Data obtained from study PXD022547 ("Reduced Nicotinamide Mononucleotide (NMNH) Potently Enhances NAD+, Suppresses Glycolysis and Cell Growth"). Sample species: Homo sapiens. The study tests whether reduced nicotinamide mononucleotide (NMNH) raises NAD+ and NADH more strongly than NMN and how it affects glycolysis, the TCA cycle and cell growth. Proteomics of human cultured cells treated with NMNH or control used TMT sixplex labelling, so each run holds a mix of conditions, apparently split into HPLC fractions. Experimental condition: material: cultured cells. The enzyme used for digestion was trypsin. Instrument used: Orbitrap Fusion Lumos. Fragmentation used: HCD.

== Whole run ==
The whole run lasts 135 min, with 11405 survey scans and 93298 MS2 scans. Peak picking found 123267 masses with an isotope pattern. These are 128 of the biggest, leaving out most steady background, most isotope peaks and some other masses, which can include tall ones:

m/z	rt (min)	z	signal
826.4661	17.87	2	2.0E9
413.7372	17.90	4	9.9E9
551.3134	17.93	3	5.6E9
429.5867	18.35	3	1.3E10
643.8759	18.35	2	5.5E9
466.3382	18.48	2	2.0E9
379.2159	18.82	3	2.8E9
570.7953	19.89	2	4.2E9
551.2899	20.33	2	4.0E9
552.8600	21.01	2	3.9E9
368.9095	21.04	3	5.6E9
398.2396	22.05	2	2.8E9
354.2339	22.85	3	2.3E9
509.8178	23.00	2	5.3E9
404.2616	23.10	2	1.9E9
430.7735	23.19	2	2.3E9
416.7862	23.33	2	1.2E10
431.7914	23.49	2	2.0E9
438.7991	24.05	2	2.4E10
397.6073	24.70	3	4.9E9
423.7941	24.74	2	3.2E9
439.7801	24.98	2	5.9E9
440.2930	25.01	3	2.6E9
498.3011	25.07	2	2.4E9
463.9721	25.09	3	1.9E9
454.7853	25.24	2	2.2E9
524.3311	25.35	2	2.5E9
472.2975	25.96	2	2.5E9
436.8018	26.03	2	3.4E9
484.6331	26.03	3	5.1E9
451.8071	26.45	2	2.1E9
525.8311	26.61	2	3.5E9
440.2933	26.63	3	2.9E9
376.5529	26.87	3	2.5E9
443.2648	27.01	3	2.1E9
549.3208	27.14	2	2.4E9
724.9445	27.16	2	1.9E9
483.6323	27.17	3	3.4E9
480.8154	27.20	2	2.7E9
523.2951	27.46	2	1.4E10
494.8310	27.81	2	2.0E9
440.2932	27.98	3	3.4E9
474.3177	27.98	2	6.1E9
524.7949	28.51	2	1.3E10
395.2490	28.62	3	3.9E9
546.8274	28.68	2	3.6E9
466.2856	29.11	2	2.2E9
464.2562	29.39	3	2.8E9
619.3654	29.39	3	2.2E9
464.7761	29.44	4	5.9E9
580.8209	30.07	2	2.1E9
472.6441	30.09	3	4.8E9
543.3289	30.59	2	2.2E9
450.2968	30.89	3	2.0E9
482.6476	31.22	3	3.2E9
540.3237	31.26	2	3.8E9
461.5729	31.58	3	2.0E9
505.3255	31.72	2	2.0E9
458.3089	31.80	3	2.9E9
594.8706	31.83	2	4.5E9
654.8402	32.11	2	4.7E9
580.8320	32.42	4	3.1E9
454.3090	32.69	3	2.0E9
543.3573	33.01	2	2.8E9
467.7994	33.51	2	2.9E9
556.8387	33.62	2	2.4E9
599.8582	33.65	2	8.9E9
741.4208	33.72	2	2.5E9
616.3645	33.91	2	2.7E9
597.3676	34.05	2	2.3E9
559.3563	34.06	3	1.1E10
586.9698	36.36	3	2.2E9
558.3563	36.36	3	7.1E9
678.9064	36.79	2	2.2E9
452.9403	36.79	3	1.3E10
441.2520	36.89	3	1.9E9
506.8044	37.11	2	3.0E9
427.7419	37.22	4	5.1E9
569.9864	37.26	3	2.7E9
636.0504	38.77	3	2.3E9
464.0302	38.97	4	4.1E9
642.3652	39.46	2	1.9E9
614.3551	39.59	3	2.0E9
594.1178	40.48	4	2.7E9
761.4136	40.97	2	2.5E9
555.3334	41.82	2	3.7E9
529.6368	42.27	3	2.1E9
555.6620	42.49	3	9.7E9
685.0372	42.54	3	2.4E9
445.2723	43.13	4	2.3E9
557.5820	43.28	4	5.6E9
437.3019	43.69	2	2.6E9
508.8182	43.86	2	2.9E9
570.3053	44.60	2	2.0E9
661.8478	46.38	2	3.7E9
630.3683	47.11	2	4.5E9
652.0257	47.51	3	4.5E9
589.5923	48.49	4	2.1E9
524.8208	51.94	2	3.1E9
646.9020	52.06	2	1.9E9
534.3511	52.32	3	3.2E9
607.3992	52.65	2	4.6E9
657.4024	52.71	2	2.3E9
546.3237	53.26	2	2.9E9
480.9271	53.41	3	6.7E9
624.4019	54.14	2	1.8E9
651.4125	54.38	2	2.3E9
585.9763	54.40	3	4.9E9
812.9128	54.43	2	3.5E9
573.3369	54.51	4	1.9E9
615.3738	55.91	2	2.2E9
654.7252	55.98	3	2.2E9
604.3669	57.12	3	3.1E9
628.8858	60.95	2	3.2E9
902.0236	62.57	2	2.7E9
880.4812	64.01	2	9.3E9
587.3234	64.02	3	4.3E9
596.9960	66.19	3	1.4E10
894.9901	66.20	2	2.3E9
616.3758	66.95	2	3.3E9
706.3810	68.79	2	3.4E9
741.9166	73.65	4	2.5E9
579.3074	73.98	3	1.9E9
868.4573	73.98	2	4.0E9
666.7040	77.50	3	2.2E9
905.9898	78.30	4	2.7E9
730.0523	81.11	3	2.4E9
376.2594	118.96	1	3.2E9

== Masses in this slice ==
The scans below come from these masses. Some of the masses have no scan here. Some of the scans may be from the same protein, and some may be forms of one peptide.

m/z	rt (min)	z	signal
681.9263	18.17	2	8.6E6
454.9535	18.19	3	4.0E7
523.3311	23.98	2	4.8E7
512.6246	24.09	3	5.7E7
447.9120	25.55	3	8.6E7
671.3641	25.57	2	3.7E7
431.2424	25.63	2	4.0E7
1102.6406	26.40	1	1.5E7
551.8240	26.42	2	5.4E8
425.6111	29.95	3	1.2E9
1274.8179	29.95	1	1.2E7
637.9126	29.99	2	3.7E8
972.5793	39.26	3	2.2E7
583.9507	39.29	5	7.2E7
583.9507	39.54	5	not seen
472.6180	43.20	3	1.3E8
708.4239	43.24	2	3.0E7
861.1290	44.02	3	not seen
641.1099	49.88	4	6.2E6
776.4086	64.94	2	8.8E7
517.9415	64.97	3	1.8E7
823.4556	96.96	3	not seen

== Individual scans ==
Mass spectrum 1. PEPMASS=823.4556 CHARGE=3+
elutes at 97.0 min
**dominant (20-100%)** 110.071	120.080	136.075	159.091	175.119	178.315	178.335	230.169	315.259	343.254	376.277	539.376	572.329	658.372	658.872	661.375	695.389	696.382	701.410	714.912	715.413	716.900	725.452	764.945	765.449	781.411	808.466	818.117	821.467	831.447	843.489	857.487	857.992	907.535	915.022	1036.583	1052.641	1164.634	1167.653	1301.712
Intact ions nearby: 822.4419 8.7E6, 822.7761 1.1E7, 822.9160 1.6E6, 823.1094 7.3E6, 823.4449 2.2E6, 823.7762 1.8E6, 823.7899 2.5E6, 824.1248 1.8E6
Possible identities:
  (tmt)-LPVWVVEDHQEVLPFIYR (near certain)
Ions assigned: imm. H (110.071), imm. F (120.080), imm. Y (136.075), imm. W (159.091), y1 (175.119), whole tag (230.169), a1 (315.259), b1 (343.254), b3 (539.376), y5 (695.389), b10^2+ (716.900), b4 (725.452), b11^2+ (781.411), y6 (808.466), y7 (907.535), y8 (1036.583), b7 (1052.641), y9 (1164.634), b8 (1167.653), y10 (1301.712)

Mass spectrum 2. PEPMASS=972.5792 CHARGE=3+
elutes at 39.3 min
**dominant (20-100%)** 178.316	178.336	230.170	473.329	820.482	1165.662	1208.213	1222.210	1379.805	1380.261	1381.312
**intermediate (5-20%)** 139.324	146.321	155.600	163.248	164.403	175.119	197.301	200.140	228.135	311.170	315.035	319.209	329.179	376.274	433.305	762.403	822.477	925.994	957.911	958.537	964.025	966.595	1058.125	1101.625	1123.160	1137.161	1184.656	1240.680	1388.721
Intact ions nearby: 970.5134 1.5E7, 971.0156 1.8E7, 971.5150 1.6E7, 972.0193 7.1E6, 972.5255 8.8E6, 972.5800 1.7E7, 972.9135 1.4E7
Possible identities:
  K(tmt)K(tmt)PRPPPALGPEETSASAGLPK(tmt) (toss-up)
  (tmt)-KK(tmt)PRPPPALGPEETSASAGLPK(tmt) (long shot)
Ions assigned (best match): whole tag (230.170), internal SAGL (329.179), y1 (376.274), y2 (473.329), y17^2+ (925.994), precursor-H2O^3+ (966.595), b16^2+ (1058.125), b17^2+ (1101.625), b18^2+ (1137.161), b19^2+ (1165.662), b20^2+ (1222.210)

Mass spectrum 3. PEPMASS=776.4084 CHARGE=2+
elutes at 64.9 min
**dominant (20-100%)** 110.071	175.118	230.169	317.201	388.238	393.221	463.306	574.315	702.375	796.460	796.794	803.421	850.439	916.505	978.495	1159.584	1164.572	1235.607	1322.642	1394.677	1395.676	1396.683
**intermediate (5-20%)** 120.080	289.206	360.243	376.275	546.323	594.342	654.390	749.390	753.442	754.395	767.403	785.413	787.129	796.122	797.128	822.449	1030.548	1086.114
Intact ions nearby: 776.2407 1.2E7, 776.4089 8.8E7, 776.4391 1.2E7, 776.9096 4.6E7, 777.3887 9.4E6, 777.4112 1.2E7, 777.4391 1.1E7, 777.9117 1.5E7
Possible identities:
  (tmt)-SAWQTLNEFAR (near certain)
Ions assigned: imm. F (120.080), y1 (175.118), whole tag (230.169), a1 (289.206), b1 (317.201), a2 (360.243), b2 (388.238), y3 (393.221), a3 (546.323), b3 (574.315), b4 (702.375), y6 (749.390), precursor-H2O^2+ (767.403), b5-H2O (785.413), b5 (803.421), y7 (850.439), b6 (916.505), y8 (978.495), b7 (1030.548), b8 (1159.584), y9 (1164.572), y10 (1235.607)

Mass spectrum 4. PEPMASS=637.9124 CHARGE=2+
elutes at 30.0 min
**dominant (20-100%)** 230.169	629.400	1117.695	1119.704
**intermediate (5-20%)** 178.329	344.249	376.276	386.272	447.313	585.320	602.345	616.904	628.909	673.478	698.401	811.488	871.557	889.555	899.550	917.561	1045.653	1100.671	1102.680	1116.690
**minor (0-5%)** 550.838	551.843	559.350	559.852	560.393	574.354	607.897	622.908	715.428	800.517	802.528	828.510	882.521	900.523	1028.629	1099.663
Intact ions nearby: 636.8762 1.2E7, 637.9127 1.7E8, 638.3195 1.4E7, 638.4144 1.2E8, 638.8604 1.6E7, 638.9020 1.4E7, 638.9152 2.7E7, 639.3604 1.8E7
Possible identities:
  (tmt)-RSELIAK(tmt) (near certain)
Ions assigned: whole tag (230.169), y1 (376.276), b1 (386.272), y2 (447.313), y3 (560.393), a3 (574.354), b3-NH3 (585.320), b3 (602.345), precursor-H2O^2+ (628.909), precursor-NH3^2+ (629.400), y4 (673.478), b4-NH3 (698.401), b4 (715.428), a5 (800.517), y5 (802.528), b5-NH3 (811.488), b5 (828.510), a6 (871.557), b6-NH3 (882.521), y6 (889.555), b6 (899.550)

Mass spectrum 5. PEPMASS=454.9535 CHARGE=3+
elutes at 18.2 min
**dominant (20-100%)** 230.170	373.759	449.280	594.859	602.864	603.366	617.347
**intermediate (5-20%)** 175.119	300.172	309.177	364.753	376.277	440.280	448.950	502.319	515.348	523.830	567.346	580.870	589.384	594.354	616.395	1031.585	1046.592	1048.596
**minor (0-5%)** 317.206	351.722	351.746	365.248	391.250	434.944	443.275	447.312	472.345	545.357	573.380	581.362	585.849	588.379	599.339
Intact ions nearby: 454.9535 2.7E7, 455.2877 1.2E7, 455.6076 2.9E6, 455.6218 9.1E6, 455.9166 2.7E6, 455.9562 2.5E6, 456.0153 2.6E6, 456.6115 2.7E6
Possible identities: not identified

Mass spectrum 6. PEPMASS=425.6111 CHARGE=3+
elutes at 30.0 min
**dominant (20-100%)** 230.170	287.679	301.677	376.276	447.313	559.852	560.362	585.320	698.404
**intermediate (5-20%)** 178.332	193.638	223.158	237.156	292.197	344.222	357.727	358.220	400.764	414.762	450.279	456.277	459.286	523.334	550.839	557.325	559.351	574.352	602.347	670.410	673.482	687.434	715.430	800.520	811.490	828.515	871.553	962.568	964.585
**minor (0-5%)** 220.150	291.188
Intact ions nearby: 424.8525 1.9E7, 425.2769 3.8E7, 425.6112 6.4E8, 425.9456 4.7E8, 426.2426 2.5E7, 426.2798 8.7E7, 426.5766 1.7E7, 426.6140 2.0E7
Same neutral mass as scan 4, at another charge and at about the same time. Recurring here: that scan's b3, b4, b5, y1, y2 and y4.
Possible identities:
  (tmt)-RSELIAK(tmt) (near certain)
Ions assigned: b1^2+ (193.638), whole tag (230.170), b2^2+ (237.156), b3^2+ (301.677), b4^2+ (358.220), y1 (376.276), b5^2+ (414.762), y2 (447.313), b6^2+ (450.279), b2-NH3 (456.277), a3 (574.352), b3-NH3 (585.320), b3 (602.347), y4 (673.482), a4 (687.434), b4-NH3 (698.404), b4 (715.430), a5 (800.520), b5-NH3 (811.490), b5 (828.515), y6-H2O (871.553)

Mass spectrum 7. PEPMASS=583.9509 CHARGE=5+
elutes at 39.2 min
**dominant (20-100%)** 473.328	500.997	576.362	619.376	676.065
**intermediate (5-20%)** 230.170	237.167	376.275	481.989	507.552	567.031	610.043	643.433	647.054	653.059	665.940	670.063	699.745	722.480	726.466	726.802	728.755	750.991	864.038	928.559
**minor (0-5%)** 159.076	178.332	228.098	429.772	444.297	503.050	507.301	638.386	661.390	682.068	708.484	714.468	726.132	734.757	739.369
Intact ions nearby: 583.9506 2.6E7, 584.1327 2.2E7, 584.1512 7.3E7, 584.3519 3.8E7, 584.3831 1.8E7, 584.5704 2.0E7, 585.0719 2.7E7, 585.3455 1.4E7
Possible identities:
  K(tmt)K(tmt)PRPPPALGPEETSASAGLPK(tmt) (toss-up)
  (tmt)-KK(tmt)PRPPPALGPEETSASAGLPK(tmt) (toss-up)
Ions assigned (best match): internal SA (159.076), whole tag (230.170), y2^2+ (237.167), y1 (376.275), b8^3+ (444.297), y2 (473.328), b9^3+ (481.989), b10^3+ (500.997), b12^3+ (576.362), b13^3+ (619.376), y4 (643.433), b14^3+ (653.059), b8^2+ (665.940), b15^3+ (682.068), y5 (714.468), b9^2+ (722.480), b17^3+ (734.757), b10^2+ (750.991), b12^2+ (864.038), b13^2+ (928.559)

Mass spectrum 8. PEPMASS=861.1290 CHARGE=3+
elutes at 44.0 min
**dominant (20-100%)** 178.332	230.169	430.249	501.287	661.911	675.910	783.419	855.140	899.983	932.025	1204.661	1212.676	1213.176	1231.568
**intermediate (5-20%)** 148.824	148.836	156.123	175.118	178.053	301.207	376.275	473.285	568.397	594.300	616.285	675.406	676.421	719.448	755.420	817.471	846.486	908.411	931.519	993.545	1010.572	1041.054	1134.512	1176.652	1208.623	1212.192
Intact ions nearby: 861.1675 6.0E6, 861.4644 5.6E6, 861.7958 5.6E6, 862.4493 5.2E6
Possible identities:
  (tmt)-AEAPGQPLK(tmt)PPEGQEGFSQR (near certain)
Ions assigned: y1 (175.118), whole tag (230.169), b1 (301.207), b2 (430.249), a3 (473.285), b3 (501.287), internal PLK(tmt) (568.397), y5 (594.300), y11^2+ (616.285), b9^2+ (675.910), a6 (755.420), b6 (783.419), y14^2+ (899.983), y8 (908.411), b8 (993.545), y17^2+ (1041.054), y10 (1134.512), y11 (1231.568)

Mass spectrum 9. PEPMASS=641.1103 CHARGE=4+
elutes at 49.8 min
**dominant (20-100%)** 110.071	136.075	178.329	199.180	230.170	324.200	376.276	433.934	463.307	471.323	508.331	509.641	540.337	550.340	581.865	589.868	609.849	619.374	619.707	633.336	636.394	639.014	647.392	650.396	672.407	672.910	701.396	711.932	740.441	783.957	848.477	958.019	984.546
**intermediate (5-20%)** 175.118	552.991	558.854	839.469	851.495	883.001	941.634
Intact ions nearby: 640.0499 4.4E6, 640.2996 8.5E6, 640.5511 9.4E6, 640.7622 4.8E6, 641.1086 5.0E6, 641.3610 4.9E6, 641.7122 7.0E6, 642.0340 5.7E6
Possible identities:
  (tmt)-VLSK(tmt)EFHLNESGDPSSK(tmt) (near certain)
Ions assigned: imm. H (110.071), whole tag (230.170), y4^2+ (324.200), y1 (376.276), b7^3+ (433.934), y2 (463.307), b5^2+ (508.331), b9^3+ (509.641), y3 (550.340), b6^2+ (581.865), b13^3+ (639.014), y4 (647.392), b7^2+ (650.396), b13^2+ (958.019)

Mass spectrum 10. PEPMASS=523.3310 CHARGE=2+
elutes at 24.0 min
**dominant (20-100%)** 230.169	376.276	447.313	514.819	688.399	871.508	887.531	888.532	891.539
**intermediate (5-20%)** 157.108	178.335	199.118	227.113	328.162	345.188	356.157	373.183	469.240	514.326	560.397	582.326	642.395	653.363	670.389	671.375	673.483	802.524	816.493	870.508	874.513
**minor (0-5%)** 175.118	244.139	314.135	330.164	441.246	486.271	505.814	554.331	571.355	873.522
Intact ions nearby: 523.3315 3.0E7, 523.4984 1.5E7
Against scan 4, this peptide measures about 229.16 Da lighter. The peaks in common include that scan's y1, y2, y3, y4 and y5. Moved by the same mass: scan 4's b3 to 373.183, b4 to 486.271, b6 to 670.389.
Possible identities:
  RSELIAK(tmt) (near certain)
Ions assigned: b2-NH3 (227.113), whole tag (230.169), b2 (244.139), internal SEL (330.164), a3 (345.188), b3-NH3 (356.157), b3 (373.183), y1 (376.276), y2 (447.313), b4-NH3 (469.240), b4 (486.271), precursor-H2O^2+ (514.326), precursor-NH3^2+ (514.819), y3 (560.397), b5-NH3 (582.326), a6 (642.395), b6-NH3 (653.363), b6 (670.389), y4 (673.483), y5 (802.524)

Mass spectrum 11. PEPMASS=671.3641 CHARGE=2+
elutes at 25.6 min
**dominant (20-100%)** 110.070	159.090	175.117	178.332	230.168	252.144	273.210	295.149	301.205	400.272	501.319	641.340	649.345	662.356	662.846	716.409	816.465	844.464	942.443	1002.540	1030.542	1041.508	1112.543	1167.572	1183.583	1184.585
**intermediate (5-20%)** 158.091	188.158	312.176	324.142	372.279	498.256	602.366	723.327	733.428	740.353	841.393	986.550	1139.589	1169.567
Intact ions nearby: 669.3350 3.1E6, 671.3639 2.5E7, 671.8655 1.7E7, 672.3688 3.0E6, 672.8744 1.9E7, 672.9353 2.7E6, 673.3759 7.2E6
Possible identities:
  (tmt)-AVTTNQWHR (near certain)
Ions assigned: imm. H (110.070), y1-NH3 (158.091), imm. W (159.090), y1 (175.117), whole tag (230.168), a1 (273.210), y2-NH3 (295.149), b1 (301.205), y2 (312.176), internal WH (324.142), a2 (372.279), b2 (400.272), y3 (498.256), b3 (501.319), b4 (602.366), precursor-H2O^2+ (662.356), precursor-NH3^2+ (662.846), b5 (716.409), y5-NH3 (723.327), y5 (740.353), a6 (816.465), y6 (841.393), b6 (844.464), y7 (942.443), b7 (1030.542), y8 (1041.508)

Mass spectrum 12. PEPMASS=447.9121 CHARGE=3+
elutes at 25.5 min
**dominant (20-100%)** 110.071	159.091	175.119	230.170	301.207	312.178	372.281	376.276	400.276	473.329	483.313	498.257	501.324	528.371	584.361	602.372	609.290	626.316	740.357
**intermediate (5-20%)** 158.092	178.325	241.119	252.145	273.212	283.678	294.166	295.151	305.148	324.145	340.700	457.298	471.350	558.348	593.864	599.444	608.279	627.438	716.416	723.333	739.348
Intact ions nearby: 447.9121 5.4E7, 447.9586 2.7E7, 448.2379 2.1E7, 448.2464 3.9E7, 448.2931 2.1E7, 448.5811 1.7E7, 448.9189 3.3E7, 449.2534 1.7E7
The same neutral mass as scan 11, at another charge and at about the same time. Recurring here: that scan's b2, b3, b4, b5, y1, y2, y3 and y5.
Possible identities:
  (tmt)-AVTTNQWHR (near certain)
Ions assigned: imm. H (110.071), y1-NH3 (158.092), imm. W (159.091), y1 (175.119), whole tag (230.170), y3-NH3^2+ (241.119), a1 (273.212), y2-H2O (294.166), y2-NH3 (295.151), b1 (301.207), y4-NH3^2+ (305.148), y2 (312.178), internal WH (324.145), a2 (372.281), b2 (400.276), a3 (473.329), b3-H2O (483.313), y3 (498.257), b3 (501.324), b4-H2O (584.361), b4 (602.372), y4-NH3 (609.290), y4 (626.316), b5 (716.416), y5-NH3 (723.333), y5 (740.357)

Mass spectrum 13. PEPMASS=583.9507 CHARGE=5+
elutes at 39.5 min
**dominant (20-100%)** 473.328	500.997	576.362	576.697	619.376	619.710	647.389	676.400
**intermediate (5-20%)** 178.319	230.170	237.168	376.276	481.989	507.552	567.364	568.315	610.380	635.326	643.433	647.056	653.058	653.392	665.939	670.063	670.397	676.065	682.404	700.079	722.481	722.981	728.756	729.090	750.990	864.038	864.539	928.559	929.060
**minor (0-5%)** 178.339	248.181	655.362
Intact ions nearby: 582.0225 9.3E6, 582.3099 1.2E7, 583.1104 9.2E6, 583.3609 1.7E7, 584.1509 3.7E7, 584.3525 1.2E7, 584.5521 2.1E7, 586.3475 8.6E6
Possible identities:
  K(tmt)K(tmt)PRPPPALGPEETSASAGLPK(tmt) (likely)
  (tmt)-KK(tmt)PRPPPALGPEETSASAGLPK(tmt) (long shot)
Ions assigned (best match): whole tag (230.170), y2^2+ (237.168), y1 (376.276), y2 (473.328), b9^3+ (481.989), b10^3+ (500.997), b12^3+ (576.362), b12^3+ iso1 (576.697), b13^3+ (619.376), b13^3+ iso1 (619.710), y4 (643.433), b14^3+ (653.058), b14^3+ iso1 (653.392), b8^2+ (665.939), b9^2+ (722.481), b9^2+ iso1 (722.981), b10^2+ (750.990), b12^2+ (864.038), b12^2+ iso1 (864.539), b13^2+ (928.559), b13^2+ iso1 (929.060)

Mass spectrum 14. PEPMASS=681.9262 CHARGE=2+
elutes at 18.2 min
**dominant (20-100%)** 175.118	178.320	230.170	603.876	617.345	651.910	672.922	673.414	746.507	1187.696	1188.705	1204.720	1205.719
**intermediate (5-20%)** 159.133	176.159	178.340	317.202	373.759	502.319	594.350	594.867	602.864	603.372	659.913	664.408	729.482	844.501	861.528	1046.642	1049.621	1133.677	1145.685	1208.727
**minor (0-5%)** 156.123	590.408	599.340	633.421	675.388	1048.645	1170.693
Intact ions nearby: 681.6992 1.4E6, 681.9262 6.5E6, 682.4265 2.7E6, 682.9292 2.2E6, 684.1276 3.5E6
Possible identities:
  SGK(tmt)DLTK(tmt)R (very likely)
Ions assigned: y1 (175.118), whole tag (230.170), y4^2+ (373.759), b3 (502.319), b7^2+ (594.867), b4-H2O (599.340), b4 (617.345), y3 (633.421), precursor-H2O^2+ (672.922), precursor-NH3^2+ (673.414), y4-NH3 (729.482), y4 (746.507), y5-NH3 (844.501), y5 (861.528)

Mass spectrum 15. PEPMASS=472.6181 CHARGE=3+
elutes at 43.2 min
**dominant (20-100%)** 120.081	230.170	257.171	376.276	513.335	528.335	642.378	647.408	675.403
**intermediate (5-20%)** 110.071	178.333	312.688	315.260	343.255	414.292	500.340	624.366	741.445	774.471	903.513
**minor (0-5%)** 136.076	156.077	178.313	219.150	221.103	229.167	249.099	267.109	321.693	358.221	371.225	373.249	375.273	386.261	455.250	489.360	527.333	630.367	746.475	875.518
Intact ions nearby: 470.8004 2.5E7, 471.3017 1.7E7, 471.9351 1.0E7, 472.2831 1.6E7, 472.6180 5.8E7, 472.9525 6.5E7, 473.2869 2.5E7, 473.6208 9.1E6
Possible identities:
  (tmt)-IANFVEHK(tmt) (near certain)
Ions assigned: imm. H (110.071), imm. F (120.081), whole tag (230.170), internal EH-H2O (249.099), y2^2+ (257.171), internal EH (267.109), y3-H2O^2+ (312.688), a1 (315.260), y3^2+ (321.693), b1 (343.255), y4^2+ (371.225), y1 (376.276), b2 (414.292), a3 (500.340), y2 (513.335), b3 (528.335), y3-H2O (624.366), y3 (642.378), a4 (647.408), b4 (675.403), y4 (741.445), a5 (746.475), b5 (774.471), a6 (875.518), b6 (903.513)

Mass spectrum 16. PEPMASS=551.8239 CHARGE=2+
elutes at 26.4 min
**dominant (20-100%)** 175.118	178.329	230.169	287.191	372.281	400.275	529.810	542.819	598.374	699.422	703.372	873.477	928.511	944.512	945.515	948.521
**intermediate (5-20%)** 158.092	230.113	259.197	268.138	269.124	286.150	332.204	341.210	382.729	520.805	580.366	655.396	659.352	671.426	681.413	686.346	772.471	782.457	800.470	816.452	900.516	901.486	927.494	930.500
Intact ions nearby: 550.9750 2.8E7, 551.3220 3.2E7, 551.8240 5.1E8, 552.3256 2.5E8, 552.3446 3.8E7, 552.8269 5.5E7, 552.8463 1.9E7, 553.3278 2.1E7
Possible identities:
  (tmt)-GLPTTTQR (near certain)
Ions assigned: y1-NH3 (158.092), y1 (175.118), internal TQ (230.113), whole tag (230.169), a1 (259.197), y2-NH3 (286.150), b1 (287.191), a2 (372.281), b2 (400.275), precursor-H2O^2+ (542.819), b4-H2O (580.366), b4 (598.374), a5 (671.426), b5-H2O (681.413), y6-NH3 (686.346), b5 (699.422), y6 (703.372), a6 (772.471), b6-H2O (782.457), b6 (800.470), y7 (816.452)

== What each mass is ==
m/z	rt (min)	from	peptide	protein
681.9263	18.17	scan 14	SGK(tmt)DLTK(tmt)R	SET
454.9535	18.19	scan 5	not assigned	-
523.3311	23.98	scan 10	RSELIAK(tmt)	SET (or a close relative)
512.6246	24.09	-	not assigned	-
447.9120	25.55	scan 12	(tmt)-AVTTNQWHR	SEC23IP
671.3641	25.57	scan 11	(tmt)-AVTTNQWHR	SEC23IP
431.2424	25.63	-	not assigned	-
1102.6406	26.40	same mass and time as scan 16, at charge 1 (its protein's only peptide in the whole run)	(tmt)-GLPTTTQR	PABPC4 (or a close relative) (rests on one peptide)
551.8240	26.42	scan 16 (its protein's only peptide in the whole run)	(tmt)-GLPTTTQR	PABPC4 (or a close relative) (rests on one peptide)
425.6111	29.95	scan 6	(tmt)-RSELIAK(tmt)	SET (or a close relative)
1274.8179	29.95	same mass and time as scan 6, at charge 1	(tmt)-RSELIAK(tmt)	SET (or a close relative)
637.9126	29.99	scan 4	(tmt)-RSELIAK(tmt)	SET (or a close relative)
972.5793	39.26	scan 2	K(tmt)K(tmt)PRPPPALGPEETSASAGLPK(tmt) (only a guess)	SET, if the peptide is right
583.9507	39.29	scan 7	K(tmt)K(tmt)PRPPPALGPEETSASAGLPK(tmt) (site uncertain)	SET
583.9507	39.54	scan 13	K(tmt)K(tmt)PRPPPALGPEETSASAGLPK(tmt) (site uncertain)	SET
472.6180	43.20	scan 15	(tmt)-IANFVEHK(tmt)	SEC23IP
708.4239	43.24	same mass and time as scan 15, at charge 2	(tmt)-IANFVEHK(tmt)	SEC23IP
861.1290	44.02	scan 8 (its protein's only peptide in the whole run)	(tmt)-AEAPGQPLK(tmt)PPEGQEGFSQR	ZNF629 (rests on one peptide)
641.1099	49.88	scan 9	(tmt)-VLSK(tmt)EFHLNESGDPSSK(tmt)	SET
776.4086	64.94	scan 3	(tmt)-SAWQTLNEFAR	SEC23IP
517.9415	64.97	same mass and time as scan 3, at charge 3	(tmt)-SAWQTLNEFAR	SEC23IP
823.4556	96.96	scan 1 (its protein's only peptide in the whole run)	(tmt)-LPVWVVEDHQEVLPFIYR	C5orf22 (rests on one peptide)

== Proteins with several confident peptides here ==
- Scans 3, 11, 12 and 15: 3 peptides of SEC23-interacting protein (SEC23IP, Q9Y6Y8). These scans cover residues 373-381, 696-703 and 880-890 of its 1000 residues.
- Scans 4, 6, 7, 9, 10, 13 and 14: 4 peptides of Protein SET (SET, Q01105). These scans cover residues 14-35, 84-90, 151-167 and 175-182 of its 290 residues. 1 of the peptides could also come from a close relative. Scan 2 may belong here too.